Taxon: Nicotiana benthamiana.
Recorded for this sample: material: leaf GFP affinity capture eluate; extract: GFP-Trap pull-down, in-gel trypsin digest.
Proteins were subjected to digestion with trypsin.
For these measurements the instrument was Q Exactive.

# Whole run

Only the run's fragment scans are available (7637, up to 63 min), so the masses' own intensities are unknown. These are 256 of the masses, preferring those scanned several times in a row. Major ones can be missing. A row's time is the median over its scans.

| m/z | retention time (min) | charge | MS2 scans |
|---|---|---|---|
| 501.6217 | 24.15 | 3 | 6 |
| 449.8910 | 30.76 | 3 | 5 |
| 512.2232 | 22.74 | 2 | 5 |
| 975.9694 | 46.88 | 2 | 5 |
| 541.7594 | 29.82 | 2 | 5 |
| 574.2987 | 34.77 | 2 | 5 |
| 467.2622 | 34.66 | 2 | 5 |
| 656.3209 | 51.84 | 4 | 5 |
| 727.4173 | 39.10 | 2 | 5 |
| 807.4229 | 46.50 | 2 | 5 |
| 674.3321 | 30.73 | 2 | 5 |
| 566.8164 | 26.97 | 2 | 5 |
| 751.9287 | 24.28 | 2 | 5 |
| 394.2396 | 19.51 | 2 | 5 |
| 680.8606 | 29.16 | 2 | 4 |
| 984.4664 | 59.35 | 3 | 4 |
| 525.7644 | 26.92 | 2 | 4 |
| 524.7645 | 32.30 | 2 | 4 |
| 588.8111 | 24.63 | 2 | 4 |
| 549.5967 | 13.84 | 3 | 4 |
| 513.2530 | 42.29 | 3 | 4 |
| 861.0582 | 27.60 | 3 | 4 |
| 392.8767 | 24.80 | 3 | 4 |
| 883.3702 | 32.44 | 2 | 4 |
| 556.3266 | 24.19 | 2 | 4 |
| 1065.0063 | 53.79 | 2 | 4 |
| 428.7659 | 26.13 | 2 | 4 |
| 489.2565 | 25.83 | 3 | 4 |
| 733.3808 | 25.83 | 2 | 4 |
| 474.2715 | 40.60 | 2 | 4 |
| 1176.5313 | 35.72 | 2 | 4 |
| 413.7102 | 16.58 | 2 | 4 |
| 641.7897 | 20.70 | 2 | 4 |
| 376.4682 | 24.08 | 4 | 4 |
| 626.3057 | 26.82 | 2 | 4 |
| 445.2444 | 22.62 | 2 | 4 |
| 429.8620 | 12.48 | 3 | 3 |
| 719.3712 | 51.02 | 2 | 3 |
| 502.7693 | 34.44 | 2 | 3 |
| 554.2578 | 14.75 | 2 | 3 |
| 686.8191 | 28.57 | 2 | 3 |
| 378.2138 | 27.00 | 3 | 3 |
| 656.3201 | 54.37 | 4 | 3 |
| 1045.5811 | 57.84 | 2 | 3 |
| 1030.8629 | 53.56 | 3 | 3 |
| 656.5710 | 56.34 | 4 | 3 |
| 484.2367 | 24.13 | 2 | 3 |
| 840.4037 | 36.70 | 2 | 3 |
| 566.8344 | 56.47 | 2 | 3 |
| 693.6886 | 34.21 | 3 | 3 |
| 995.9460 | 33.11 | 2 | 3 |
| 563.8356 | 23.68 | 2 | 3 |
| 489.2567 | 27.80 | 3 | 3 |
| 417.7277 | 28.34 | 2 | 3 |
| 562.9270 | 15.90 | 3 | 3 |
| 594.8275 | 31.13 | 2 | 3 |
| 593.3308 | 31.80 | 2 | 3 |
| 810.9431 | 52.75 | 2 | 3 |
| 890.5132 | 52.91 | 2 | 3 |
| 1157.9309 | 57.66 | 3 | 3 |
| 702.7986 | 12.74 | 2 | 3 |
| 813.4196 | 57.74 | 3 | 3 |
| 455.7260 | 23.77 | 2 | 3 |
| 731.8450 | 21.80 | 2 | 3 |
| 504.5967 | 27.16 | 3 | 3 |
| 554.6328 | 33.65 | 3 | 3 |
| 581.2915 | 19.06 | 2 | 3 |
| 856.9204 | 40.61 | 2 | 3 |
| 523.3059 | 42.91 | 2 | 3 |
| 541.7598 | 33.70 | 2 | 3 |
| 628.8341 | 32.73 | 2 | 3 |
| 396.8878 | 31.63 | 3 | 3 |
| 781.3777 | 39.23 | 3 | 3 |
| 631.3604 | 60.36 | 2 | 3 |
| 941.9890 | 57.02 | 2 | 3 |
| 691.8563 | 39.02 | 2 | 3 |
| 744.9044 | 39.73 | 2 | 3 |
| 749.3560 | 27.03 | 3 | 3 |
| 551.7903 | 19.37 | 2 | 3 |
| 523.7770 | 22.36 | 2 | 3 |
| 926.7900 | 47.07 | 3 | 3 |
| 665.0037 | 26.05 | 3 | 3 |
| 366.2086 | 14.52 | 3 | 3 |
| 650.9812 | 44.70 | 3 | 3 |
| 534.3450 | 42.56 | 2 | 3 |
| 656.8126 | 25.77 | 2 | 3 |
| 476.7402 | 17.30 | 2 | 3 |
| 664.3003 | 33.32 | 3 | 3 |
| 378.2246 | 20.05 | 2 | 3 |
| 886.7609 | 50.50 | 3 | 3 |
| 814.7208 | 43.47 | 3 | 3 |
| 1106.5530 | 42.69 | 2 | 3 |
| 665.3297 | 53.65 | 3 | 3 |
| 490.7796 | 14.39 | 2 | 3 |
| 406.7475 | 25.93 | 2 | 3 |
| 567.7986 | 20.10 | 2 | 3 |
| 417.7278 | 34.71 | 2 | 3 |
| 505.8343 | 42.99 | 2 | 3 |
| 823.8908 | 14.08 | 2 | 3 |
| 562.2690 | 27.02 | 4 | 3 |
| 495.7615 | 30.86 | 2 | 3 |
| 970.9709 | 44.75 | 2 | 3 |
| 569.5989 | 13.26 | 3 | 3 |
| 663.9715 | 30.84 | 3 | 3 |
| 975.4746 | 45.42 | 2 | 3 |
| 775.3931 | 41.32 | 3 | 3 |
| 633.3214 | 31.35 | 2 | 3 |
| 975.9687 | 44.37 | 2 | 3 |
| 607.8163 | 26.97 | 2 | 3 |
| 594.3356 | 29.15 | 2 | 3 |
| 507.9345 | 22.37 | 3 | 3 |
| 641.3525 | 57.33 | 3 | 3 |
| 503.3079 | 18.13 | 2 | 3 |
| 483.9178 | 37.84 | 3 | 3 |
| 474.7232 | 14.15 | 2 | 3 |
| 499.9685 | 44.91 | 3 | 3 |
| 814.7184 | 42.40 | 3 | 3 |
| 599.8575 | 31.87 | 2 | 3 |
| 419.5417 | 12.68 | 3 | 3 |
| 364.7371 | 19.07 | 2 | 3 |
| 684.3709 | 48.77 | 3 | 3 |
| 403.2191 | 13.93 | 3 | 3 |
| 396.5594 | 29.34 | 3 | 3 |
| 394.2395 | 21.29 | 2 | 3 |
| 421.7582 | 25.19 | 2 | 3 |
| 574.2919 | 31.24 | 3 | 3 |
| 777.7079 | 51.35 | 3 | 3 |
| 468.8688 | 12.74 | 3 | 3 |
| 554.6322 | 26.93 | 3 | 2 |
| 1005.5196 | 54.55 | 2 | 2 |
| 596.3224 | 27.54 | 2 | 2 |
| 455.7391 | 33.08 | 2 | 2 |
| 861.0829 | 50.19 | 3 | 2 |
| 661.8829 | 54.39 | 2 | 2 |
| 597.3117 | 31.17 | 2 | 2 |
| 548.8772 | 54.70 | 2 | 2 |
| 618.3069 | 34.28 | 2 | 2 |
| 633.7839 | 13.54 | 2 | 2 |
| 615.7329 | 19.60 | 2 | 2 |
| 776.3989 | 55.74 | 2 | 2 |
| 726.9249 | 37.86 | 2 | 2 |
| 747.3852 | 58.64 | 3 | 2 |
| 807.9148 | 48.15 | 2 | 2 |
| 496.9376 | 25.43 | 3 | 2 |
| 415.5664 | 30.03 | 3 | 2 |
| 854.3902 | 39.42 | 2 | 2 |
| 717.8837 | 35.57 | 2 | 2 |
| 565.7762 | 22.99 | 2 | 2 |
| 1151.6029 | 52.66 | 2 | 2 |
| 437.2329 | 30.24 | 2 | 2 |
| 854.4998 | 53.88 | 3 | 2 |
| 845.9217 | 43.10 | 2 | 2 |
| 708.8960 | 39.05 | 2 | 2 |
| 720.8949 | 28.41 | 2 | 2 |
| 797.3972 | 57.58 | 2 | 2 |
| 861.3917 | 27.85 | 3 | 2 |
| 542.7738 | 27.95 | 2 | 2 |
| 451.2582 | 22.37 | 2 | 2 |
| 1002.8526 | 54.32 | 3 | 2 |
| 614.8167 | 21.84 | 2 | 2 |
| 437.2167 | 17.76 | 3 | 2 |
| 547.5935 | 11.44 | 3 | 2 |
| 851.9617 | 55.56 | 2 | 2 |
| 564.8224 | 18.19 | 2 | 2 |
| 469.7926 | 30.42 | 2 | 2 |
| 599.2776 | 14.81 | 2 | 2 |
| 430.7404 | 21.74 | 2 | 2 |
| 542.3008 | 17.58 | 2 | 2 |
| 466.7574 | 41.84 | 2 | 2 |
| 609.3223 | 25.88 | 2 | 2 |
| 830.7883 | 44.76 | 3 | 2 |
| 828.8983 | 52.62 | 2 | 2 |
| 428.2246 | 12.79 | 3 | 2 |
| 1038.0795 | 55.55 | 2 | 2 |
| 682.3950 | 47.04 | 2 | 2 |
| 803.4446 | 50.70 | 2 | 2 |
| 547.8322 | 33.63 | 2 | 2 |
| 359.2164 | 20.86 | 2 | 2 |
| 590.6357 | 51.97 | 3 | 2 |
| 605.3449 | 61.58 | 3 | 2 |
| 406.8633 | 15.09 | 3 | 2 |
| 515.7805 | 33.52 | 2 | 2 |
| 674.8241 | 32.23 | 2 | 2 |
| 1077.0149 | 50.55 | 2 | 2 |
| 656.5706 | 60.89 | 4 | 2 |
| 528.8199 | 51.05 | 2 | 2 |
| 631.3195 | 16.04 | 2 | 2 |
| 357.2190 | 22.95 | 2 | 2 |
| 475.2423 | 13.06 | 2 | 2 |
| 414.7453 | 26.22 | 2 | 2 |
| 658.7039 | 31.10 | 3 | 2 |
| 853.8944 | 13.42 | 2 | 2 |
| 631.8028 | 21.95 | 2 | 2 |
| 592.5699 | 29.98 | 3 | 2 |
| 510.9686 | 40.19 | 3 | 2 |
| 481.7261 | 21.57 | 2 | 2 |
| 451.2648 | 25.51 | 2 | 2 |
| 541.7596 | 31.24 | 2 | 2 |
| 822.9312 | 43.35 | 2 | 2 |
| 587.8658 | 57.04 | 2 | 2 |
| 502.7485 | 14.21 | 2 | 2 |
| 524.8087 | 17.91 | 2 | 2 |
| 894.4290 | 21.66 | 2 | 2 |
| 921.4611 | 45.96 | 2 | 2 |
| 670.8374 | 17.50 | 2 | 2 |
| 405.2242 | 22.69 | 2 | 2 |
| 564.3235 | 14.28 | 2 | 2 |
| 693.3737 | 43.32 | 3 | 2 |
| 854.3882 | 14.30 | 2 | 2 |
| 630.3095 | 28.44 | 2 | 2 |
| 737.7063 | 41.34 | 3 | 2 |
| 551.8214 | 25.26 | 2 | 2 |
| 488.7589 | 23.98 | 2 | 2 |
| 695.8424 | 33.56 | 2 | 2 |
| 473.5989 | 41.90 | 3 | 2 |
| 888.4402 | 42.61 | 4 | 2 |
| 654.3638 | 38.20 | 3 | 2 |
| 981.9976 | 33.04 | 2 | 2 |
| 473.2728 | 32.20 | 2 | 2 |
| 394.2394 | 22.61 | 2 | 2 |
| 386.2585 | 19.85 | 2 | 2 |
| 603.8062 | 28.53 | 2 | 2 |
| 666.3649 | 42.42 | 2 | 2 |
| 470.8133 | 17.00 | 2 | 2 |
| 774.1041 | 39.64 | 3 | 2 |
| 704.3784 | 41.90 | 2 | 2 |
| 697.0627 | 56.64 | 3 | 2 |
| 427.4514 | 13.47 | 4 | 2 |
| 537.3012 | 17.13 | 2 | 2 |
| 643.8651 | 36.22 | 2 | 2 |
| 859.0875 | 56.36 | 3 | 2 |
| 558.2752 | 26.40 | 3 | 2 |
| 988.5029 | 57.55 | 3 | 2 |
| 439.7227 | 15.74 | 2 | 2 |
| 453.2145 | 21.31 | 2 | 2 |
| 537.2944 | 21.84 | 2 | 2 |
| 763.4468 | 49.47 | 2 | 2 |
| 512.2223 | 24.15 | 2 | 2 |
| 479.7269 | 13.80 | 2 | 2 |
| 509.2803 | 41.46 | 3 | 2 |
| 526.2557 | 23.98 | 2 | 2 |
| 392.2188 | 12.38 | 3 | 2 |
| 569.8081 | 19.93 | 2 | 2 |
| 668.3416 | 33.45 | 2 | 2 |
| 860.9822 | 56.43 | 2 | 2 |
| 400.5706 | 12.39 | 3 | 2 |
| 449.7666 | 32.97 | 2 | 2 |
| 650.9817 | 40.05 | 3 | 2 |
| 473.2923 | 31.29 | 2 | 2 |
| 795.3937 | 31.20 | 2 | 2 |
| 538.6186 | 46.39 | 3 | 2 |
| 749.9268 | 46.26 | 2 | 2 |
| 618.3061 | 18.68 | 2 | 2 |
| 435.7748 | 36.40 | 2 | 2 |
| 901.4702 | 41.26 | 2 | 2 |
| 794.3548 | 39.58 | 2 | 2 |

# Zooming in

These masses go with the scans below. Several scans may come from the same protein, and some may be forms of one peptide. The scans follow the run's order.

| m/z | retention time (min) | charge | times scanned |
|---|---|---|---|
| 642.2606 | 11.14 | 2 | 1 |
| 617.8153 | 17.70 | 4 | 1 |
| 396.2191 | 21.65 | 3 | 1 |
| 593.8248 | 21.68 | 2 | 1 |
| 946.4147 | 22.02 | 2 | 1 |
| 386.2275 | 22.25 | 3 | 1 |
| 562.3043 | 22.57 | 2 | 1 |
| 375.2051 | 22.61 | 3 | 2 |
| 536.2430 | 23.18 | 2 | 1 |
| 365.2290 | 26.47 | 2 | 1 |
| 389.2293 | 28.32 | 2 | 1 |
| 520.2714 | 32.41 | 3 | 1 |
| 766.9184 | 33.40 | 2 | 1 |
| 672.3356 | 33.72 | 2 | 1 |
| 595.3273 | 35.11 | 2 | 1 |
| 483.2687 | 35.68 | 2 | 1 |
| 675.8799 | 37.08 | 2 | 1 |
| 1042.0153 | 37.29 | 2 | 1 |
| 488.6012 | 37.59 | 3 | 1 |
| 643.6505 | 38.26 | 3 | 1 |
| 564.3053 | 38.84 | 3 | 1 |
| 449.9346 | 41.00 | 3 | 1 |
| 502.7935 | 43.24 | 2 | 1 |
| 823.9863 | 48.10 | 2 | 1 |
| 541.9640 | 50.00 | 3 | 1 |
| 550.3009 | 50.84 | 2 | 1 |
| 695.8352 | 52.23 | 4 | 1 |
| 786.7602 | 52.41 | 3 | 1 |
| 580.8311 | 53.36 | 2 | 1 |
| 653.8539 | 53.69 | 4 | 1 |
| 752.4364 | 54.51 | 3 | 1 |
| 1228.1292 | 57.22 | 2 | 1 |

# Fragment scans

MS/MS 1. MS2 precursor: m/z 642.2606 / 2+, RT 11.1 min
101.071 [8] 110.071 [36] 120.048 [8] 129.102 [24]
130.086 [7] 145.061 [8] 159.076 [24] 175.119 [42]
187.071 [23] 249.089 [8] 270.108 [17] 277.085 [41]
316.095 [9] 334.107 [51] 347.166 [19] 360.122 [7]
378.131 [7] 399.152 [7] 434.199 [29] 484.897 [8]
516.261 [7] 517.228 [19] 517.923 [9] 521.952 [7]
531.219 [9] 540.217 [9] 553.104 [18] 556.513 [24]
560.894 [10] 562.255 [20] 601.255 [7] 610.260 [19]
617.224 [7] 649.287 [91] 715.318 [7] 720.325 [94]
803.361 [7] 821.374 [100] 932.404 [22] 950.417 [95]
Best candidate: DAM[+15.9949]ETASQSGDR
How sure: 0.99
Protein: Clathrin heavy chain (LOC104211205, A0A1U7UQZ7, Nicotiana sylvestris)
Matched peaks:
ion	m/z
y8	821.374
y9	950.417
y7	720.325
y6	649.287
b3	334.107
y1	175.119
int M[+15.9949]E	277.085
y4	434.199
a2	159.076
b2	187.071
y9-H2O	932.404
y5	562.255
precursor-CH4SO^2	610.260
y3	347.166
b3-CH4SO	270.108
b3-H2O	316.095
immonium Q	101.071
int SG	145.061
int M[+15.9949]E-CO	249.089
b4-CH4SO	399.152
int M[+15.9949]ET-H2O	360.122
int M[+15.9949]ET	378.131
y8-H2O	803.361
b6-H2O	617.224

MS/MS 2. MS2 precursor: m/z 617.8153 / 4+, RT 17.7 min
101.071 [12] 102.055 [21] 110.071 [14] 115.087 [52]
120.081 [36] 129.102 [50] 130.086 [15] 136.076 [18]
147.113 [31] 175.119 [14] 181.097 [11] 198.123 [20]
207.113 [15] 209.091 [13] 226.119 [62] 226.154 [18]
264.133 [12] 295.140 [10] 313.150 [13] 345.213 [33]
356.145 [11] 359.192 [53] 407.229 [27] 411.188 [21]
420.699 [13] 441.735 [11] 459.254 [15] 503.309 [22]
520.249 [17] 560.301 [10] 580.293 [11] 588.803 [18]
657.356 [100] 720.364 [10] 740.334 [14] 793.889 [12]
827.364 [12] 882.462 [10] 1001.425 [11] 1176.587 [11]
Best candidate: KPEEPKPQNQPPSEPQPTNPTK
How sure: 0.90
Protein: Uncharacterized protein LOC104230417 (LOC104230417, A0A1U7X4Y0, Nicotiana sylvestris)
Matched peaks:
ion	m/z
y6	657.356
y1-H2O	129.102
y3	345.213
y1	147.113
immonium E	102.055
int PPSE	411.188
b10^2	588.803
b2	226.154
y4	459.254
y1-NH3	130.086
int PTN	313.150
immonium Q	101.071
b14^2	793.889
int PEE	356.145
b10	1176.587
y8^2	441.735
b10-NH3^2	580.293
y5	560.301
y8	882.462
b13-H2O^2	720.364
int PTN-H2O	295.140

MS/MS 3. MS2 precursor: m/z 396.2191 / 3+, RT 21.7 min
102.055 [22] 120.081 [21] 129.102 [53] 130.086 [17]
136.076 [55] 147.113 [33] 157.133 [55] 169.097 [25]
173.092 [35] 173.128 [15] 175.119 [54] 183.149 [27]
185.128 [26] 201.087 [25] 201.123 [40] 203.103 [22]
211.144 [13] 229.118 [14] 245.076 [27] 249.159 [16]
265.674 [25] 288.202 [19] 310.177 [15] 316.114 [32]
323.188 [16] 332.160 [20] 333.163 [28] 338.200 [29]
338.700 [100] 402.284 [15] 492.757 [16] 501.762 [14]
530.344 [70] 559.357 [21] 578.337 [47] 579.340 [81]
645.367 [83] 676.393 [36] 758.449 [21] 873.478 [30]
Best candidate: LAEDIDGAVKR
How sure: 0.99
Protein: ATP-dependent zinc metalloprotease FTSH, chloroplastic (LOC104219263, A0A1U7W0P9, Nicotiana sylvestris)
Matched peaks:
ion	m/z
y6	645.367
y5	530.344
a2	157.133
y1	175.119
int AED	316.114
y8	873.478
b2	185.128
y5^2	265.674
immonium E	102.055
y7	758.449
y9-H2O^2	492.757
y6^2	323.188
y3	402.284
y9^2	501.762

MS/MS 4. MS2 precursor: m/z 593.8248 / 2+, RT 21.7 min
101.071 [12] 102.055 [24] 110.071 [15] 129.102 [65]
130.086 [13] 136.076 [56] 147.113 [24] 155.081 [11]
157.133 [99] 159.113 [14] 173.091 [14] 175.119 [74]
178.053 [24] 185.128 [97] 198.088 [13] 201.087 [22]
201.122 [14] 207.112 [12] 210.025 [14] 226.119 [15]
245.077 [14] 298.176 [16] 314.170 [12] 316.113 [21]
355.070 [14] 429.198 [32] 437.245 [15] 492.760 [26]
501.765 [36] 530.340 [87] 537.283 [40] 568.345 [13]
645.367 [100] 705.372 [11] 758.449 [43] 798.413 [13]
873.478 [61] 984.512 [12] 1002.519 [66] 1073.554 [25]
Same neutral mass as scan 3, at another charge and at about the same time. Recurring here: that scan's b2, y1, y5, y6, y7, y8 and y9^2.
Best candidate: LAEDIDGAVKR
How sure: 0.99
Protein: ATP-dependent zinc metalloprotease FTSH, chloroplastic (LOC104219263, A0A1U7W0P9, Nicotiana sylvestris)
Matched peaks:
ion	m/z
y6	645.367
a2	157.133
b2	185.128
y5	530.340
y1	175.119
y9	1002.519
y8	873.478
y7	758.449
y10^2	537.283
y9^2	501.765
b4	429.198
y9-H2O^2	492.760
y10	1073.554
immonium E	102.055
int AE	201.087
int AED	316.113
y8^2	437.245
int ED	245.077
int AE-CO	173.091
b3	314.170
y9-H2O	984.512

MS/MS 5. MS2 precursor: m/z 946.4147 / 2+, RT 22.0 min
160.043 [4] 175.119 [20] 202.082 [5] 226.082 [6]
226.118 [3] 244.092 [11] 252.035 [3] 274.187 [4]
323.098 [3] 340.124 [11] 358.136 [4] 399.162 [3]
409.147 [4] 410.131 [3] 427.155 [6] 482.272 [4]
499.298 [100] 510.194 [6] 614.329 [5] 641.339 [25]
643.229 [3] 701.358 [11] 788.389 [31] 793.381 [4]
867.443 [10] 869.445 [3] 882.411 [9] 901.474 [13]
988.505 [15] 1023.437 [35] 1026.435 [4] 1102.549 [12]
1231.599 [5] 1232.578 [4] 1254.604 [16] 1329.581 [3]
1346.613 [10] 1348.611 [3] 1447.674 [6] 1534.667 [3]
Best candidate: ENNSTDENSLSSDPQVR
How sure: 0.99
Protein: Uncharacterized protein LOC104230417 (LOC104230417, A0A1U7X4Y0, Nicotiana sylvestris)
Matched peaks:
ion	m/z
y4	499.298
y7	788.389
y1	175.119
y9	988.505
y8	901.474
y10	1102.549
y6	701.358
b3-H2O	340.124
b2	244.092
y12	1346.613
b2-H2O	226.082
b4-H2O	427.155
y13	1447.674
y11	1231.599
y5	614.329
int NS	202.082
b3	358.136
y4-NH3	482.272
y2	274.187
int PQ	226.118
b6-H2O	643.229
y12-NH3	1329.581

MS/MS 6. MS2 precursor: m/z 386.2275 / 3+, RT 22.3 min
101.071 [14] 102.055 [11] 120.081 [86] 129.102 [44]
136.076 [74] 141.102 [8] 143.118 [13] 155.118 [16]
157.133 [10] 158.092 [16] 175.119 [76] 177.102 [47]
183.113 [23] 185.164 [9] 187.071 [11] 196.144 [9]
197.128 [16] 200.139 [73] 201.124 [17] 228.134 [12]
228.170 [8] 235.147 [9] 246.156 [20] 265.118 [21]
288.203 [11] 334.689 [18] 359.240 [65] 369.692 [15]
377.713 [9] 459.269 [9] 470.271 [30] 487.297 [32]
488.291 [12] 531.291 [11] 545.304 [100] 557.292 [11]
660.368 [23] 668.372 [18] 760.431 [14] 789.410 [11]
Best candidate: VKEEALQLAR
How sure: 0.98
Protein: 50S ribosomal protein L9, chloroplastic (LOC104218114, A0A1U7VFI0, Nicotiana sylvestris)
Matched peaks:
ion	m/z
y1	175.119
y3	359.240
y4	487.297
y4-NH3	470.271
y2	246.156
y1-NH3	158.092
immonium Q	101.071
b5	557.292
immonium E	102.055
b2	228.170

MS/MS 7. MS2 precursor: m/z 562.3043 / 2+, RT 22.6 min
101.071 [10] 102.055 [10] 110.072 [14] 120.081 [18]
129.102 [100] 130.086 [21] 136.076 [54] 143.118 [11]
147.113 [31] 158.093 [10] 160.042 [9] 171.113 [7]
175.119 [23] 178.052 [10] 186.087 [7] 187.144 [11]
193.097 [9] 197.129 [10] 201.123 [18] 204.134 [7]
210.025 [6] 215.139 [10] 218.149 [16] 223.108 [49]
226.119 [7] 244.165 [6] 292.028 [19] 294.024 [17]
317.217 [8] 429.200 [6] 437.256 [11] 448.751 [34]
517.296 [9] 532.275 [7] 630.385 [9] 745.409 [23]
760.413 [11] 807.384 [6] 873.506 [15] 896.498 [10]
Best candidate: SYKDIAEVAK
How sure: 0.99
Protein: Methyltransferase (LOC104247475, A0A1U7YSK0, Nicotiana sylvestris)
Matched peaks:
ion	m/z
y1-H2O	129.102
immonium Y	136.076
a2	223.108
y1	147.113
y7	745.409
y1-NH3	130.086
y2-NH3	201.123
y2	218.149
y8	873.506
int VA-CO	143.118
y8^2	437.256
immonium E	102.055
y6	630.385
y5	517.296
y3	317.217
int VA	171.113
int DIAE	429.200
b7	807.384

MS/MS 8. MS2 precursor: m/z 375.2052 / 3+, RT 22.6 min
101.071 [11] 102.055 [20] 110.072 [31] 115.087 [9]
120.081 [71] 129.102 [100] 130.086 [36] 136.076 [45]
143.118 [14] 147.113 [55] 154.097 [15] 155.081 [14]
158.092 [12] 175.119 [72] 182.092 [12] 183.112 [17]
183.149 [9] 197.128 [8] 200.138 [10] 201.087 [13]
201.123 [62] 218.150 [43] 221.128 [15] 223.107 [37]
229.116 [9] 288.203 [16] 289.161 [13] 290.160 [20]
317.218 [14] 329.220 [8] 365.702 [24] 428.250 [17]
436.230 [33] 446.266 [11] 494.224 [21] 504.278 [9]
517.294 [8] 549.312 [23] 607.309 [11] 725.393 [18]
The same neutral mass as scan 7, in a different charge state and at about the same time. Recurring here: scan 7's y1, y2, y3 and y5.
Best candidate: SYKDIAEVAK
How sure: 0.99
Protein: Methyltransferase (LOC104247475, A0A1U7YSK0, Nicotiana sylvestris)
Matched peaks:
ion	m/z
y1-H2O	129.102
y2-NH3	201.123
y1	147.113
immonium Y	136.076
y2	218.150
a2	223.107
y1-NH3	130.086
b4	494.224
immonium E	102.055
y4-H2O	428.250
y3	317.218
b5	607.309
y2-H2O	200.138
y5	517.294

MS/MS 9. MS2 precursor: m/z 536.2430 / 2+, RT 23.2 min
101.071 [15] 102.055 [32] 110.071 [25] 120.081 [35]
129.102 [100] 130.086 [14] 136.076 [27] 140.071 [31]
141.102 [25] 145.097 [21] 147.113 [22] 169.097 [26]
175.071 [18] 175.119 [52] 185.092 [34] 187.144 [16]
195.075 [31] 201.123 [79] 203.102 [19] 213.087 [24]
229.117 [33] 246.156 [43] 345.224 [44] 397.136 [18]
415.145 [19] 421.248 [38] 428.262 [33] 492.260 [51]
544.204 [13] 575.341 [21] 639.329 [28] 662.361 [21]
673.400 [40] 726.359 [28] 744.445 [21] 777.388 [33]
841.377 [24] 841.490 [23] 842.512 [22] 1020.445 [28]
Best candidate: ETDSFM[+15.9949]VAR
How sure: 0.99
Protein: Pyruvate kinase (LOC104225052, A0A1U7WKB6, Nicotiana sylvestris)
Matched peaks:
ion	m/z
y1	175.119
y4	492.260
y3	345.224
y2	246.156
immonium F	120.081
y4-CH4SO	428.262
y7-CH4SO	777.388
a1	102.055
y6	726.359
y5	639.329
b2-H2O	213.087
y6-CH4SO	662.361
b4-H2O	415.145
a2	203.102

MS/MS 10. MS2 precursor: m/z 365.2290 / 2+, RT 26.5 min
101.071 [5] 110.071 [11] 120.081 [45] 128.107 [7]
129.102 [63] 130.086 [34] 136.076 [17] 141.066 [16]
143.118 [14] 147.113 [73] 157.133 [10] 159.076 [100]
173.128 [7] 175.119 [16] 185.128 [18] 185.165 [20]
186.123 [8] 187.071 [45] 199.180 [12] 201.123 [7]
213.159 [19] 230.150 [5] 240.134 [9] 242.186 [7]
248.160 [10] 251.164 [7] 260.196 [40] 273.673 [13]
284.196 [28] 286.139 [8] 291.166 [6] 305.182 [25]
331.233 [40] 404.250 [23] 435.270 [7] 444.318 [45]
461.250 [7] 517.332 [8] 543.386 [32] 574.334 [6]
Best candidate: DAVIALK
How sure: 0.85
Alternatives: anything else [0.15]
Protein: Uncharacterized protein LOC104230417 (LOC104230417, A0A1U7X4Y0, Nicotiana sylvestris)
Matched peaks:
ion	m/z
a2	159.076
y1	147.113
y1-H2O	129.102
y4	444.318
b2	187.071
y2	260.196
y3	331.233
y1-NH3	130.086
y5	543.386
int AVI	284.196
int VI-CO	185.165
int VI	213.159
int IA	185.128
int IA-CO	157.133
b3	286.139
y2-H2O	242.186

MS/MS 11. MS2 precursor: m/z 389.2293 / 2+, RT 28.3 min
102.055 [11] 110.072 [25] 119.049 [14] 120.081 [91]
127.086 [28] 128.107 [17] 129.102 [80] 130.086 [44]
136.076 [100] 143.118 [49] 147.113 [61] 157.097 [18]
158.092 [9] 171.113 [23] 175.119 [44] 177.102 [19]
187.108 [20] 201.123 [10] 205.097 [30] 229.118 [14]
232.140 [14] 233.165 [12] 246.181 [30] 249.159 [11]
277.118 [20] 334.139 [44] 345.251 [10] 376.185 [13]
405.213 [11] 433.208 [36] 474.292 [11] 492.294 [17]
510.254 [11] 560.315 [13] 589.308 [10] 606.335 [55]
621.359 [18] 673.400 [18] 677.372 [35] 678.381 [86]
Best candidate: VGFEVVK
How sure: 0.99
Protein: Methyltransferase (LOC104247475, A0A1U7YSK0, Nicotiana sylvestris)
Matched peaks:
ion	m/z
immonium F	120.081
y6	678.381
a2	129.102
y1	147.113
y1-NH3	130.086
int GFE	334.139
b4	433.208
y2	246.181
int GF	205.097
int FE	277.118
int GF-CO	177.102
y5	621.359
b2	157.097
int EV	229.118
int FEV	376.185
a4	405.213
y4	474.292
immonium E	102.055
int EV-CO	201.123
y3	345.251

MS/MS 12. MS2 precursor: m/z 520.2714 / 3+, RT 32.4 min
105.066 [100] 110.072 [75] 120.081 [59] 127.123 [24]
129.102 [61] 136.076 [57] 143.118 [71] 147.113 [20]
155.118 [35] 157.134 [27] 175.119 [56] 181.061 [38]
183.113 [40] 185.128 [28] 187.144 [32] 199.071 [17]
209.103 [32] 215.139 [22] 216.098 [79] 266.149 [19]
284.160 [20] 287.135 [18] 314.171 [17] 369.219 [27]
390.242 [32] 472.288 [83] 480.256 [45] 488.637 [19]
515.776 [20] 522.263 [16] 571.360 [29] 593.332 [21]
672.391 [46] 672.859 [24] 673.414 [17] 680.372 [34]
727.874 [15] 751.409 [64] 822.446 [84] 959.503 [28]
Best candidate: SQALEAHAASFASLR
How sure: 0.99
Protein: Clathrin heavy chain (LOC104211205, A0A1U7UQZ7, Nicotiana sylvestris)
Matched peaks:
ion	m/z
y8	822.446
b2	216.098
immonium H	110.072
y7	751.409
immonium F	120.081
y1	175.119
y9^2	480.256
y6	680.372
y9	959.503
y10^2	515.776
b3	287.135
int ALE	314.171
b2-NH3	199.071
y14-NH3^2	727.874

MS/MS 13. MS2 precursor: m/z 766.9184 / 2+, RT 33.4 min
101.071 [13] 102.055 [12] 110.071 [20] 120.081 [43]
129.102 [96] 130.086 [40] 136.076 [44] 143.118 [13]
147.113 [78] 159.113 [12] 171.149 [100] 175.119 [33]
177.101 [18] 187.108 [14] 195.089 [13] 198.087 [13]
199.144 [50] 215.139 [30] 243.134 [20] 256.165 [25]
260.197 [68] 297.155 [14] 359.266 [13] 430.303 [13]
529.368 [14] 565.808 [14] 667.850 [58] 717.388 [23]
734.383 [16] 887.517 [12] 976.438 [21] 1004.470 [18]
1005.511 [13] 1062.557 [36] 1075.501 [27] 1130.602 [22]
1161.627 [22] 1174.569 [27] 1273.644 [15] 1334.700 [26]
Best candidate: VVGFDQDKDVAVLK
How sure: 0.99
Protein: Protease Do-like 1, chloroplastic (LOC107822689, A0A1S4CUR0, Nicotiana tabacum)
Matched peaks:
ion	m/z
a2	171.149
y1-H2O	129.102
y1	147.113
y2	260.197
y12^2	667.850
b2	199.144
immonium F	120.081
y1-NH3	130.086
b11	1174.569
y12	1334.700
b3	256.165
y13^2	717.388
y10	1130.602
b9	1004.470
b12	1273.644
y5	529.368
y10^2	565.808
immonium Q	101.071
y4	430.303
y3	359.266
y8	887.517

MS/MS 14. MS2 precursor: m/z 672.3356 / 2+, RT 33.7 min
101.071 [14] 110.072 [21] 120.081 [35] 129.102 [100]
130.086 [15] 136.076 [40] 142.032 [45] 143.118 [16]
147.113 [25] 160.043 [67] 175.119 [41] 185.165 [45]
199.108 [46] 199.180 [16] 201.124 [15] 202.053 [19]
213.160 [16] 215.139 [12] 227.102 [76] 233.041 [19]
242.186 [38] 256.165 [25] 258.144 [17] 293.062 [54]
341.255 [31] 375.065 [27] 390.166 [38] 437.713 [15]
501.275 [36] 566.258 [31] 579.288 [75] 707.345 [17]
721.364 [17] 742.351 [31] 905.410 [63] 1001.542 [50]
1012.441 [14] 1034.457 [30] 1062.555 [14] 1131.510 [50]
Best candidate: IVPEYYPYGSR
How sure: 0.99
Protein: a variant or close relative of Glucose-6-phosphate 1-dehydrogenase (LOC104231008, A0A1U7WQM0, Nicotiana sylvestris)
Matched peaks:
ion	m/z
y5	579.288
y7	905.410
y9	1131.510
a2	185.165
y1	175.119
immonium Y	136.076
int PEY	390.166
y6	742.351
y9^2	566.258
y8	1034.457
b2	213.160

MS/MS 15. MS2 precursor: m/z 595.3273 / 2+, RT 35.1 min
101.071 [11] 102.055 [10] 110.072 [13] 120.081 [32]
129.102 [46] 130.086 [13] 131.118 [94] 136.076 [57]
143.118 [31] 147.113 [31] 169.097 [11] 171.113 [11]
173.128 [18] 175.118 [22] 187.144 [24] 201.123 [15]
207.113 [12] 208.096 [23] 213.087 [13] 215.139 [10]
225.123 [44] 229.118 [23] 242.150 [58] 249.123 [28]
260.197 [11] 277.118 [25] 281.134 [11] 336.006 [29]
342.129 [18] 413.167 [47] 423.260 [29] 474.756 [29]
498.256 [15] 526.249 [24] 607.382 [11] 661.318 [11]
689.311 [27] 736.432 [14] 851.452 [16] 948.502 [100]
Best candidate: LQPDEAIYLK
How sure: 0.99
Protein: Glucose-6-phosphate 1-dehydrogenase (LOC104231008, A0A1U7WQM0, Nicotiana sylvestris)
Matched peaks:
ion	m/z
y8	948.502
b2	242.150
immonium Y	136.076
int PDEA	413.167
y1-H2O	129.102
b2-NH3	225.123
y1	147.113
y8^2	474.756
y3	423.260
int PDEAIY	689.311
int PDEAI	526.249
int PDE	342.129
y7	851.452
y1-NH3	130.086
immonium Q	101.071
y2	260.197
y5	607.382
immonium E	102.055

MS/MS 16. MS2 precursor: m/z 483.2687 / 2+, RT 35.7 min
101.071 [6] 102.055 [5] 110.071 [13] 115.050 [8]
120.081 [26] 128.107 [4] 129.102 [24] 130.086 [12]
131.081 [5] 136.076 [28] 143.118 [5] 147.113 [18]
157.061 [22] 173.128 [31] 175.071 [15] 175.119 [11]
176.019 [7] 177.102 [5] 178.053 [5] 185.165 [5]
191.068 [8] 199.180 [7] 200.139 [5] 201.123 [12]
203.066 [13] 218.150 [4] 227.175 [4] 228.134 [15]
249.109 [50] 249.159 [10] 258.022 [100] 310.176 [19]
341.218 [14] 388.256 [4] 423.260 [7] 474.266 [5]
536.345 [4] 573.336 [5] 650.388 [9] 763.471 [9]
Best candidate: SDLNLLYK
How sure: 0.99
Protein: Glucose-6-phosphate 1-dehydrogenase (LOC104231008, A0A1U7WQM0, Nicotiana sylvestris)
Matched peaks:
ion	m/z
immonium Y	136.076
y1-H2O	129.102
y2	310.176
y1	147.113
a2	175.071
int LNL	341.218
b2	203.066
y1-NH3	130.086
y6	763.471
y5	650.388
y3	423.260
precursor-H2O^2	474.266
y4	536.345

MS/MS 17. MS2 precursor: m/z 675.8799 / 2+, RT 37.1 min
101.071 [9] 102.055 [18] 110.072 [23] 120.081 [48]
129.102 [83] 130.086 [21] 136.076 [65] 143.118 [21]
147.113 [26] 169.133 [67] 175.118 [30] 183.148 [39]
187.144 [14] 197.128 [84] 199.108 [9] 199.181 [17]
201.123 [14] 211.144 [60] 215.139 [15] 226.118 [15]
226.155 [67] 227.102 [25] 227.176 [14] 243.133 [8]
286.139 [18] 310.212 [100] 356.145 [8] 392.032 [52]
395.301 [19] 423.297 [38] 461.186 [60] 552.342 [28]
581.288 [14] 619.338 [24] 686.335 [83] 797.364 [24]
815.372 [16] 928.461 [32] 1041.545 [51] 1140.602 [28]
Best candidate: IPVLLEPKPEES
How sure: 0.99
Protein: Protease Do-like 1, chloroplastic (LOC107822689, A0A1S4CUR0, Nicotiana tabacum)
Matched peaks:
ion	m/z
b3	310.212
int PV	197.128
y6	686.335
int PK	226.155
int PV-CO	169.133
y4	461.186
b2	211.144
y9	1041.545
a2	183.148
b4	423.297
y8	928.461
int PVLLE	552.342
int EP	227.102
y11^2	619.338
y7-H2O	797.364
a4	395.301
immonium E	102.055
int LL-CO	199.181
y7	815.372
int LE-CO	215.139
int LL	227.176
int PKPEE	581.288
int EP-CO	199.108
int LE	243.133
int PEE	356.145

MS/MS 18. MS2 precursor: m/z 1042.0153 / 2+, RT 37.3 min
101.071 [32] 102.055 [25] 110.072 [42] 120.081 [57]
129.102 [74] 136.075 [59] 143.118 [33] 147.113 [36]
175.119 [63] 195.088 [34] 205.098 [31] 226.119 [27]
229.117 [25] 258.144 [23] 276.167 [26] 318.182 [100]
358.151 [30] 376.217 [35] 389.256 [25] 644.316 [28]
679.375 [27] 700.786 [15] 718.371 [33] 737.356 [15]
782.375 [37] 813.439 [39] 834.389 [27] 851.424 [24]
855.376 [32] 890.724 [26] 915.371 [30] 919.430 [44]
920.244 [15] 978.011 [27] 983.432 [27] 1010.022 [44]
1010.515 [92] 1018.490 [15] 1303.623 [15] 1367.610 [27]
Best candidate: FGIVEGLM[+15.9949]TTVHSM[+15.9949]TATQK
How sure: 0.90
Protein: Glyceraldehyde-3-phosphate dehydrogenase (LOC104239159, A0A1U7XQW1, Nicotiana sylvestris)
Matched peaks:
ion	m/z
b3	318.182
precursor-CH4SO^2+i	1010.515
y1-H2O	129.102
immonium F	120.081
y8	919.430
precursor-CH4SO^2	1010.022
immonium H	110.072
y7	782.375
y1	147.113
y3	376.217
y7-CH4SO	718.371
immonium Q	101.071
b2	205.098
y12	1367.610
immonium E	102.055
y2-NH3	258.144
y9	1018.490

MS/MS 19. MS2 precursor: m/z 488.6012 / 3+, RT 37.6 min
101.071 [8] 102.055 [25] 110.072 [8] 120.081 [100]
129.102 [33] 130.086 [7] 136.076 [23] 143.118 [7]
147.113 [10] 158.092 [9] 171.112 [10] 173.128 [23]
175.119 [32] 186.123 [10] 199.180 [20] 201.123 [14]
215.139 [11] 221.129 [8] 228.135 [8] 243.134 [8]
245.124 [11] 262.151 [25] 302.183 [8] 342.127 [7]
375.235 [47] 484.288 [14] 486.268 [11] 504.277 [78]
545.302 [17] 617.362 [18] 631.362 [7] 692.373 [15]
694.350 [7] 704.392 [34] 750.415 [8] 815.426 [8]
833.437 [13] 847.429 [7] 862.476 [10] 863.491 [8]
Best candidate: GKLNAFESLELSR
How sure: 0.99
Protein: Clathrin heavy chain (LOC104211205, A0A1U7UQZ7, Nicotiana sylvestris)
Matched peaks:
ion	m/z
immonium F	120.081
y4	504.277
y3	375.235
y6	704.392
y1	175.119
immonium E	102.055
y2	262.151
int SL-CO	173.128
y5	617.362
int SL	201.123
b5	484.288
y7	833.437
int LE-CO	215.139
y2-NH3	245.124
y4-H2O	486.268
b2	186.123
y1-NH3	158.092
y7-H2O	815.426
int LE	243.134
int LN	228.135
b8	847.429
b6	631.362

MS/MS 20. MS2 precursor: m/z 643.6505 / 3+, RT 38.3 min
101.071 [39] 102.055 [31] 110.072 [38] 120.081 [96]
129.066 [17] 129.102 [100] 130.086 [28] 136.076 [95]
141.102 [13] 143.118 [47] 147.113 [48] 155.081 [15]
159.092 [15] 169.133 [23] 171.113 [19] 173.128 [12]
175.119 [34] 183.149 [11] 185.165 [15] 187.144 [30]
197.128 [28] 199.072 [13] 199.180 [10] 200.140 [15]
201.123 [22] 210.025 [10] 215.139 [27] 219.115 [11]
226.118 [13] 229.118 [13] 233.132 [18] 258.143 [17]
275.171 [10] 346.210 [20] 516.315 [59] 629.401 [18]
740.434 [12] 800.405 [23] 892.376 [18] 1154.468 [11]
Best candidate: ESVDLHDNFDQIGLAQK
How sure: 0.90
Protein: a variant or close relative of Clathrin heavy chain (LOC104211205, A0A1U7UQZ7, Nicotiana sylvestris)
Matched peaks:
ion	m/z
y1-H2O	129.102
immonium F	120.081
y5	516.315
y1	147.113
immonium Q	101.071
immonium H	110.072
a1	102.055
y1-NH3	130.086
y3	346.210
y6	629.401
b8-H2O	892.376
y2-NH3	258.143
b2-H2O	199.072
y7-NH3	740.434
b10-H2O	1154.468
y2	275.171

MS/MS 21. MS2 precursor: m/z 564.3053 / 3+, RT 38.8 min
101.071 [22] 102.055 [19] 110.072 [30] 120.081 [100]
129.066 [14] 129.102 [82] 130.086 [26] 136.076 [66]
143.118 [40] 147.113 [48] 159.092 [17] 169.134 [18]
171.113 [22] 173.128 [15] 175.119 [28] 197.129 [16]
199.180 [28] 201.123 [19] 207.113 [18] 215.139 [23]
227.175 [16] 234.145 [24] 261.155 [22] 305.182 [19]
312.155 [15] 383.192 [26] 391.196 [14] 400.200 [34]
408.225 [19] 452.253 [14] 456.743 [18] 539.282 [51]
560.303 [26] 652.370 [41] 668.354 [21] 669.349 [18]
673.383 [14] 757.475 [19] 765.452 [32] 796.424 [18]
Best candidate: VPGNDKDSILISFASK
How sure: 0.99
Protein: Clathrin heavy chain (LOC104211205, A0A1U7UQZ7, Nicotiana sylvestris)
Matched peaks:
ion	m/z
immonium F	120.081
y1-H2O	129.102
y5	539.282
y1	147.113
y6	652.370
y7	765.452
y1-NH3	130.086
y2	234.145
y3	305.182
a2	169.134
y15^2	796.424
b2	197.129
y4	452.253

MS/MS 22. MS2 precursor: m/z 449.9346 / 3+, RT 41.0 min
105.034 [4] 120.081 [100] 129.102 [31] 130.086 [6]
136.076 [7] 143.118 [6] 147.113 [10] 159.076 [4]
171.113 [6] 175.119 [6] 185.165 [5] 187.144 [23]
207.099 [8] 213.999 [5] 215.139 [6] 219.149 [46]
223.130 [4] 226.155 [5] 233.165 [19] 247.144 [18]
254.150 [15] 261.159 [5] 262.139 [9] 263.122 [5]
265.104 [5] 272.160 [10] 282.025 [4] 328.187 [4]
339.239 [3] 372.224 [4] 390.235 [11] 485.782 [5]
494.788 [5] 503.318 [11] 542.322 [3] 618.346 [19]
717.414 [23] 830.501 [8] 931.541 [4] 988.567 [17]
Best candidate: VFLGTLVDIKDK
How sure: 0.99
Protein: Uncharacterized protein LOC104230417 (LOC104230417, A0A1U7X4Y0, Nicotiana sylvestris)
Matched peaks:
ion	m/z
immonium F	120.081
a2	219.149
y1-H2O	129.102
y6	717.414
int TL-CO	187.144
y5	618.346
int FL-CO	233.165
b2	247.144
y9	988.567
int LGT-H2O	254.150
y3	390.235
y4	503.318
int LGT	272.160
y1	147.113
y2	262.139
y7	830.501
int LG-CO	143.118
y1-NH3	130.086
int TL	215.139
int LG	171.113
int FL	261.159
y9^2	494.788
y9-H2O^2	485.782
int LVD	328.187
y3-H2O	372.224
y8	931.541
int GT	159.076
y10-H2O^2	542.322

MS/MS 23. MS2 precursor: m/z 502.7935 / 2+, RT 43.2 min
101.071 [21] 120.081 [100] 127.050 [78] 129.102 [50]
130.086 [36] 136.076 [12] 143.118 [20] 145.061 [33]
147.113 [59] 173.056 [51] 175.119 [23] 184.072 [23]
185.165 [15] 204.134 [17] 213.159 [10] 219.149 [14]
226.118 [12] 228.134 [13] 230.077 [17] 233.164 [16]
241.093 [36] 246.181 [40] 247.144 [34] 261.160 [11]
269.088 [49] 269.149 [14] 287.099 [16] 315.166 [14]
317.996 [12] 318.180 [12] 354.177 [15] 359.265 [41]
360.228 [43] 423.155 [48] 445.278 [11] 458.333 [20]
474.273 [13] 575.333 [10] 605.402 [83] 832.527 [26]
Best candidate: GDGGIFVLVK
How sure: 0.50
Alternatives: GDGGLFVLVK [0.50]
Protein: Plastoglobulin-1, chloroplastic (LOC104217638, A0A1U7VWA7, Nicotiana sylvestris)
Matched peaks (top candidate):
ion	m/z
immonium F	120.081
y5	605.402
y1	147.113
b2	173.056
y1-H2O	129.102
b4-H2O	269.088
int IFV	360.228
y3	359.265
y2	246.181
y1-NH3	130.086
int FV	247.144
a2	145.061
y8	832.527
y4	458.333
b3	230.077
b4	287.099
int IF-CO	233.164
int VL-CO	185.165
int FV-CO	219.149
int GGI	228.134
int GIF	318.180
int IF	261.160
int VL	213.159

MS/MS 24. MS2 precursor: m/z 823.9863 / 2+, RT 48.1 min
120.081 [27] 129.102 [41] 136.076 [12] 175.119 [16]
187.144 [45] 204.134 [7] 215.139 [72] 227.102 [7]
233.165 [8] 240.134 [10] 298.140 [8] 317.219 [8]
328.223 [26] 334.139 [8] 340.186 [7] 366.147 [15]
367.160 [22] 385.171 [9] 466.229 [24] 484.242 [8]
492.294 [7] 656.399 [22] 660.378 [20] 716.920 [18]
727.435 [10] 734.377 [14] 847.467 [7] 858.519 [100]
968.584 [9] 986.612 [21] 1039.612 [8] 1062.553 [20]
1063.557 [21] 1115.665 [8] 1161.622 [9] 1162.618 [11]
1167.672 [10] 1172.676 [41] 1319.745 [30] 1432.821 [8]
Best candidate: TLLFGEKPVAVFGIR
How sure: 0.99
Protein: Glyceraldehyde-3-phosphate dehydrogenase (LOC104239159, A0A1U7XQW1, Nicotiana sylvestris)
Matched peaks:
ion	m/z
y8	858.519
b2	215.139
a2	187.144
y11	1172.676
y12	1319.745
immonium F	120.081
b3	328.223
y9	986.612
y12^2	660.378
y13^2	716.920
y1	175.119
int FGE	334.139
y13	1432.821
y10	1115.665
y4	492.294
Looks chimeric with: FAM[+15.9949]LGAAGAIAPEILGK, charge 2, m/z 823.45; its peaks: y2 204.134, y3 317.219, b3 366.147, y6 656.399, y7 727.435, y11 1039.612, y13 1167.672

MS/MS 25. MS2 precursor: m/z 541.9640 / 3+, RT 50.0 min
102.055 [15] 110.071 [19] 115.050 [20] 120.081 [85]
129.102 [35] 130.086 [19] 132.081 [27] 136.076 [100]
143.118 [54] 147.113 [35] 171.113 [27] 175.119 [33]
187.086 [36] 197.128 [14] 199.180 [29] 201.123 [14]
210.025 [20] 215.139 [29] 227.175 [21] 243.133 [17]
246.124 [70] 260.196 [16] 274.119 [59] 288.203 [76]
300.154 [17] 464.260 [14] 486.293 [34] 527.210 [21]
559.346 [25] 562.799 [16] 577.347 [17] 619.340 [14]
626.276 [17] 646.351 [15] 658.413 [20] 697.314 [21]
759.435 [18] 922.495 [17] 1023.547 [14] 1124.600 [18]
Best candidate: SWLLTTYLDKDLR
How sure: 0.75
Alternatives: SWLITTYLDKDLR [0.25]
Protein: Plastoglobulin-1, chloroplastic (LOC104217638, A0A1U7VWA7, Nicotiana sylvestris)
Matched peaks (top candidate):
ion	m/z
immonium Y	136.076
y2	288.203
a2	246.124
b2	274.119
y1	175.119
y6	759.435
y9	1124.600
y7	922.495
y9^2	562.799
y5	646.351
y10^2	619.340
y8	1023.547

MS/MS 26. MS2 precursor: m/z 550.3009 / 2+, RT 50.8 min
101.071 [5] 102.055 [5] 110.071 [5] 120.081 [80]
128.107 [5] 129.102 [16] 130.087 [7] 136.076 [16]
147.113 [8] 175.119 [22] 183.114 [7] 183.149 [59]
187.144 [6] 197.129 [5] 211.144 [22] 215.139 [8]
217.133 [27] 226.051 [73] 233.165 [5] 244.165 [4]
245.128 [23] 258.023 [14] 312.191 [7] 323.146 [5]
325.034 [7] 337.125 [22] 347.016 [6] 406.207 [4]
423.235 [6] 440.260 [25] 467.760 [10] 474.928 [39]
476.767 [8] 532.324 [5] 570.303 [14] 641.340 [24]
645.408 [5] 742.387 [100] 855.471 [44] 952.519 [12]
Best candidate: FPITAFFTR
How sure: 0.99
Protein: Uncharacterized protein LOC104230417 (LOC104230417, A0A1U7X4Y0, Nicotiana sylvestris)
Matched peaks:
ion	m/z
y6	742.387
immonium F	120.081
int PI-CO	183.149
y7	855.471
a2	217.133
y5	641.340
b2	245.128
y1	175.119
int PI	211.144
y4	570.303
y8	952.519
y8-H2O^2	467.760
y8^2	476.767
int IT	215.139
int PIT	312.191
int IT-CO	187.144
y3	423.235
int IT-H2O	197.129
y3-NH3	406.207

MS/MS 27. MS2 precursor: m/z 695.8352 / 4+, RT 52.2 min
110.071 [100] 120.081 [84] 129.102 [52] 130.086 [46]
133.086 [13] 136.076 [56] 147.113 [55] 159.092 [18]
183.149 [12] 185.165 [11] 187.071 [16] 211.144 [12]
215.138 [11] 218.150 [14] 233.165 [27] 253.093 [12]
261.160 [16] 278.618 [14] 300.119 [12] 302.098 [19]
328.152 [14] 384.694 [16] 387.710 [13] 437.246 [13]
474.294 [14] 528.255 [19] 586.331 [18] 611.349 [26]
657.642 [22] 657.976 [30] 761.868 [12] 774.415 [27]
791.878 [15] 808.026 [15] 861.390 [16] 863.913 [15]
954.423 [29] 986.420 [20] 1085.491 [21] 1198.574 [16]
Best candidate: ADDATHFLDVIHAAEDADVYHDLVK
How sure: 0.99
Protein: a variant or close relative of Clathrin heavy chain (LOC104211205, A0A1U7UQZ7, Nicotiana sylvestris)
Matched peaks:
ion	m/z
immonium H	110.071
immonium F	120.081
immonium Y	136.076
y1	147.113
y1-H2O	129.102
y1-NH3	130.086
b18^2	954.423
y6	774.415
int FL-CO	233.165
y5	611.349
b10	1085.491
b9	986.420
b3	302.098
y14^3	528.255
b11	1198.574
int FL	261.160
b16^2	861.390
b2	187.071
b22^3	808.026
y14^2	791.878
y4	474.294
y7^2	437.246
y6^2	387.710
int HD	253.093

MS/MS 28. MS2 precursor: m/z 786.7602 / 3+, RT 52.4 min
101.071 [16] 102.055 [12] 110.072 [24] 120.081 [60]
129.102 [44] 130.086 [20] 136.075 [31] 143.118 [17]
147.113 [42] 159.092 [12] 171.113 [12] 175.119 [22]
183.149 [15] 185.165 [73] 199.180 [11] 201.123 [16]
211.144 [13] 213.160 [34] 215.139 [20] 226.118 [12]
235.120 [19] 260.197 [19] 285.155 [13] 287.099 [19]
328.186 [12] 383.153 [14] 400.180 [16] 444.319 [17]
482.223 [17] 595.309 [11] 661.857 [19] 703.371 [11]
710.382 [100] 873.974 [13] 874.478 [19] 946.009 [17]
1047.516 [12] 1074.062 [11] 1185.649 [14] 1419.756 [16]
Best candidate: VLDNGLLVDPHDQQAIADALLK
How sure: 0.90
Protein: Sucrose-phosphate synthase (LOC104224363, A0A1U7WAN7, Nicotiana sylvestris)
Matched peaks:
ion	m/z
y13^2	710.382
a2	185.165
y1-H2O	129.102
y1	147.113
b2	213.160
immonium H	110.072
y1-NH3	130.086
y12^2	661.857
y2	260.197
y16^2+i	874.478
int DNG	287.099
int PH	235.120
b5-NH3	482.223
int GL-CO	143.118
y4	444.319
int LDNG	400.180
immonium Q	101.071
y13	1419.756
y11	1185.649
y16^2	873.974
int NGL	285.155
int GL	171.113
b3	328.186
b6-NH3	595.309

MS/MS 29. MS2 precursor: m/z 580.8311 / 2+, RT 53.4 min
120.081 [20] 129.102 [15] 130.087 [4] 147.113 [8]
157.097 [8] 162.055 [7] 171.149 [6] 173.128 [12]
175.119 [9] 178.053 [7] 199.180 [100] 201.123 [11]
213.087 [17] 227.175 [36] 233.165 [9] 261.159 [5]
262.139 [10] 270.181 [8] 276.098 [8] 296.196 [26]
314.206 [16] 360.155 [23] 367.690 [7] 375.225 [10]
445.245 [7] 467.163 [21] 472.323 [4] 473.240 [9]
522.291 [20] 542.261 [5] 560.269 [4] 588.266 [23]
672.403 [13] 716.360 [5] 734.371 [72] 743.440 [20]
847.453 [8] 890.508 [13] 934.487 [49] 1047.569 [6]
Best candidate: LLSLPDFLDK
How sure: 0.99
Protein: ATPase ASNA1 homolog (LOC104238025, A0A1U7XLU8, Nicotiana sylvestris)
Matched peaks:
ion	m/z
a2	199.180
y6	734.371
y8	934.487
b2	227.175
b3-H2O	296.196
int PDF	360.155
int PDFLD	588.266
immonium F	120.081
y4	522.291
int PD	213.087
b3	314.206
y1-H2O	129.102
int LS-CO	173.128
int LS	201.123
y2	262.139
y3	375.225
int FL-CO	233.165
int LPDF	473.240
y7	847.453
y1	147.113
y6^2	367.690
y9	1047.569
int FL	261.159
y6-H2O	716.360
y1-NH3	130.087
Looks chimeric with: GVLFAAEALLR, charge 2, m/z 580.35; its peaks: b2 157.097, y1 175.119, b3 270.181, y4 472.323, y6 672.403, y7 743.440, y8 890.508

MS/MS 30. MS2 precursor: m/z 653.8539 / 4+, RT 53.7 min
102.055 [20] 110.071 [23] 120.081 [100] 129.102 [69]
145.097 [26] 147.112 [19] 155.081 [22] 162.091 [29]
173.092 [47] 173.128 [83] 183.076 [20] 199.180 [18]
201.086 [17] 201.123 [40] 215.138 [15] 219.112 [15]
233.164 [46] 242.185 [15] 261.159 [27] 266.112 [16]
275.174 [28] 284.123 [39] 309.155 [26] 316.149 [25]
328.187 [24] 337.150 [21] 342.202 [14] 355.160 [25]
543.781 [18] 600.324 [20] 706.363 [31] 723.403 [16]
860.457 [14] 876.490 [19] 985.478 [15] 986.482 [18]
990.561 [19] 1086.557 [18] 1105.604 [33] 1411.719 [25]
Best candidate: EATAFLLDVLKPDLPEHSFLQTK
How sure: 0.90
Protein: Clathrin heavy chain (LOC104211205, A0A1U7UQZ7, Nicotiana sylvestris)
Matched peaks:
ion	m/z
immonium F	120.081
y1-H2O	129.102
a2	173.092
int FL-CO	233.164
b3-H2O	284.123
y12^2	706.363
int FL	261.159
y12	1411.719
b4-H2O	355.160
int LDV	328.187
immonium H	110.071
b2-H2O	183.076
y10^2	600.324
a1	102.055
y15^2	876.490
y1	147.112
y9	1086.557
y9^2	543.781
b2	201.086
y6	723.403
int LK	242.185
int AF	219.112
y7	860.457
int LLD	342.202

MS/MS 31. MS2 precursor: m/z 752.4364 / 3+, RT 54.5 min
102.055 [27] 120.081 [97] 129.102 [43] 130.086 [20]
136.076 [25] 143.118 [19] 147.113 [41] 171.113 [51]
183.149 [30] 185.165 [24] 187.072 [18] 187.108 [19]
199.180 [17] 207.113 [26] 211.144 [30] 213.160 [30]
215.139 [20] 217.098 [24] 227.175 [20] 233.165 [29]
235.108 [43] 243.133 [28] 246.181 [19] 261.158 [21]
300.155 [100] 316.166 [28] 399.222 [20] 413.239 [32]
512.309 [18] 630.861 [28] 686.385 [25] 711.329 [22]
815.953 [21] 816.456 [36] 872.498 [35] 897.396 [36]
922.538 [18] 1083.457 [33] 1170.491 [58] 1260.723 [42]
Best candidate: LGELVLLEQPFIKDDSVLVK
How sure: 0.90
Protein: Elongation factor Ts, mitochondrial (LOC104245598, A0A1U7Y8T5, Nicotiana sylvestris)
Matched peaks:
ion	m/z
b3	300.155
immonium F	120.081
b2	171.113
y1-H2O	129.102
y11	1260.723
y1	147.113
y14^2+i	816.456
y15^2	872.498
b4	413.239
int LV	213.160
int FI-CO	233.165
int EL	243.133
y11^2	630.861
immonium E	102.055
y12-NH3^2	686.385
int LV-CO	185.165
int FI	261.158
y14^2	815.953
y1-NH3	130.086
int EL-CO	215.139
int GELV	399.222
int LL	227.175
int SV	187.108
a2	143.118
y2	246.181
b5	512.309
int GE	187.072
int LL-CO	199.180
Looks chimeric with: FSVSGEGEGDATYGK, charge 2, m/z 752.33; its peaks: b2 235.108, y7 711.329, y9 897.396, y11 1083.457, y12 1170.491

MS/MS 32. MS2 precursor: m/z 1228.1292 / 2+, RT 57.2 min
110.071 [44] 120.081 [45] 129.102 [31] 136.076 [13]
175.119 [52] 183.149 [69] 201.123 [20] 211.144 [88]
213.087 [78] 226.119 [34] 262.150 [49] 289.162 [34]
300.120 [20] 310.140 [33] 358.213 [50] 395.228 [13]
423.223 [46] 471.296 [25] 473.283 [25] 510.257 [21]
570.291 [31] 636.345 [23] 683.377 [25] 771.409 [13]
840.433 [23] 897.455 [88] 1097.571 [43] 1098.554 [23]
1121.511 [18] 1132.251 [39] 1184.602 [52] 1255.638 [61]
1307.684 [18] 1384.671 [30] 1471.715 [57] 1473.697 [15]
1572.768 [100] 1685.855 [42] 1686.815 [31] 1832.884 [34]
Best candidate: ISPDPIFLTSEASSIGGFYAINR
How sure: 0.99
Protein: Clathrin heavy chain (LOC104211205, A0A1U7UQZ7, Nicotiana sylvestris)
Matched peaks:
ion	m/z
y15	1572.768
int PI	211.144
y8	897.455
int PD	213.087
int PI-CO	183.149
y12	1255.638
y14	1471.715
y11	1184.602
y1	175.119
int PIF	358.213
int PDPI	423.223
immonium F	120.081
y10	1097.571
y16	1685.855
y2	289.162
int PDP	310.140
int PDPIF	570.291
y13	1384.671
int PDPIFL	683.377
int PIFL	471.296
y4	473.283
y5	636.345
y7	840.433
b5	510.257
int SPD	300.120
b2	201.123
immonium Y	136.076

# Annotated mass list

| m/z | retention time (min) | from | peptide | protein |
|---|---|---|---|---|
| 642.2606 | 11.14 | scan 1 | DAM[+15.9949]ETASQSGDR | Clathrin heavy chain (A0A1U7UQZ7) |
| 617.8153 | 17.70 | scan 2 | KPEEPKPQNQPPSEPQPTNPTK | Uncharacterized protein LOC104230417 (A0A1U7X4Y0) |
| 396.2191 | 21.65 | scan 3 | LAEDIDGAVKR | ATP-dependent zinc metalloprotease FTSH, chloroplastic (A0A1U7W0P9) |
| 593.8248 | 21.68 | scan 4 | LAEDIDGAVKR | ATP-dependent zinc metalloprotease FTSH, chloroplastic (A0A1U7W0P9) |
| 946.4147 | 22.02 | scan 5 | ENNSTDENSLSSDPQVR | Uncharacterized protein LOC104230417 (A0A1U7X4Y0) |
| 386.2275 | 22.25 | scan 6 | VKEEALQLAR | 50S ribosomal protein L9, chloroplastic (A0A1U7VFI0) |
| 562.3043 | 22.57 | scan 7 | SYKDIAEVAK | Methyltransferase (A0A1U7YSK0) |
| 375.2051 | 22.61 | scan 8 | SYKDIAEVAK | Methyltransferase (A0A1U7YSK0) |
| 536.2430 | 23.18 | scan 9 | ETDSFM[+15.9949]VAR | Pyruvate kinase (A0A1U7WKB6) |
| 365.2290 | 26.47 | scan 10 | DAVIALK | Uncharacterized protein LOC104230417 (A0A1U7X4Y0) |
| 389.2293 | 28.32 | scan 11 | VGFEVVK | Methyltransferase (A0A1U7YSK0) |
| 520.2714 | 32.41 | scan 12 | SQALEAHAASFASLR | Clathrin heavy chain (A0A1U7UQZ7) |
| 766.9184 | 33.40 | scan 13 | VVGFDQDKDVAVLK | Protease Do-like 1, chloroplastic (A0A1S4CUR0) |
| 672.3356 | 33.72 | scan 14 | IVPEYYPYGSR | a variant or close relative of Glucose-6-phosphate 1-dehydrogenase (A0A1U7WQM0) |
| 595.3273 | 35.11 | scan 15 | LQPDEAIYLK | Glucose-6-phosphate 1-dehydrogenase (A0A1U7WQM0) |
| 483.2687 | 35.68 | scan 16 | SDLNLLYK | Glucose-6-phosphate 1-dehydrogenase (A0A1U7WQM0) |
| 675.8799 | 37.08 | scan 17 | IPVLLEPKPEES | Protease Do-like 1, chloroplastic (A0A1S4CUR0) |
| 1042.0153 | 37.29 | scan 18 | FGIVEGLM[+15.9949]TTVHSM[+15.9949]TATQK | Glyceraldehyde-3-phosphate dehydrogenase (A0A1U7XQW1) |
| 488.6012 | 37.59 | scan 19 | GKLNAFESLELSR | Clathrin heavy chain (A0A1U7UQZ7) |
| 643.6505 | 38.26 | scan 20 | ESVDLHDNFDQIGLAQK | a variant or close relative of Clathrin heavy chain (A0A1U7UQZ7) |
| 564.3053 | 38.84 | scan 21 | VPGNDKDSILISFASK | Clathrin heavy chain (A0A1U7UQZ7) |
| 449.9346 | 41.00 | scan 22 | VFLGTLVDIKDK | Uncharacterized protein LOC104230417 (A0A1U7X4Y0) |
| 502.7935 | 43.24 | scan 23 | GDGGIFVLVK (I or L uncertain) | Plastoglobulin-1, chloroplastic (A0A1U7VWA7) |
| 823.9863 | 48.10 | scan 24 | TLLFGEKPVAVFGIR | Glyceraldehyde-3-phosphate dehydrogenase (A0A1U7XQW1) |
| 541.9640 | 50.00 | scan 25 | SWLLTTYLDKDLR (I or L uncertain) | Plastoglobulin-1, chloroplastic (A0A1U7VWA7) |
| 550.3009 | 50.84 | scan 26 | FPITAFFTR | Uncharacterized protein LOC104230417 (A0A1U7X4Y0) |
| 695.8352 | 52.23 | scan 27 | ADDATHFLDVIHAAEDADVYHDLVK | a variant or close relative of Clathrin heavy chain (A0A1U7UQZ7) |
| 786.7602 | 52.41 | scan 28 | VLDNGLLVDPHDQQAIADALLK | Sucrose-phosphate synthase (A0A1U7WAN7) |
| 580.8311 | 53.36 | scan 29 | LLSLPDFLDK | ATPase ASNA1 homolog (A0A1U7XLU8) |
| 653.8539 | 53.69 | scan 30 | EATAFLLDVLKPDLPEHSFLQTK | Clathrin heavy chain (A0A1U7UQZ7) |
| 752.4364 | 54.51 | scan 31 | LGELVLLEQPFIKDDSVLVK | Elongation factor Ts, mitochondrial (A0A1U7Y8T5) |
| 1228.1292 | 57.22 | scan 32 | ISPDPIFLTSEASSIGGFYAINR | Clathrin heavy chain (A0A1U7UQZ7) |

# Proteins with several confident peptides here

- Scans 1, 12, 19, 20, 21, 27, 30 and 32: 8 peptides of Clathrin heavy chain (LOC104211205, A0A1U7UQZ7, Nicotiana sylvestris) or of its close relatives.
- Scans 2, 5, 10, 22 and 26: 5 peptides of Uncharacterized protein LOC104230417 (LOC104230417, A0A1U7X4Y0, Nicotiana sylvestris). These scans cover residues 31-69, 145-156, 235-243 and 282-288 of its 648 residues.
- Scans 7, 8 and 11: 2 peptides of Methyltransferase (LOC104247475, A0A1U7YSK0, Nicotiana sylvestris). These scans cover residues 261-270 and 272-278 of its 357 residues.
- Scans 13 and 17: 2 peptides of Protease Do-like 1, chloroplastic (LOC107822689, A0A1S4CUR0, Nicotiana tabacum). These scans cover residues 187-200 and 420-431 of its 431 residues.
- Scans 14, 15 and 16: 3 peptides of Glucose-6-phosphate 1-dehydrogenase (LOC104231008, A0A1U7WQM0, Nicotiana sylvestris) or of its close relatives.
- Scans 18 and 24: 2 peptides of Glyceraldehyde-3-phosphate dehydrogenase (LOC104239159, A0A1U7XQW1, Nicotiana sylvestris). These scans cover residues 68-82 and 170-188 of its 337 residues.
- Scans 23 and 25: 2 peptides of Plastoglobulin-1, chloroplastic (LOC104217638, A0A1U7VWA7, Nicotiana sylvestris). These scans cover residues 310-322 and 326-335 of its 342 residues.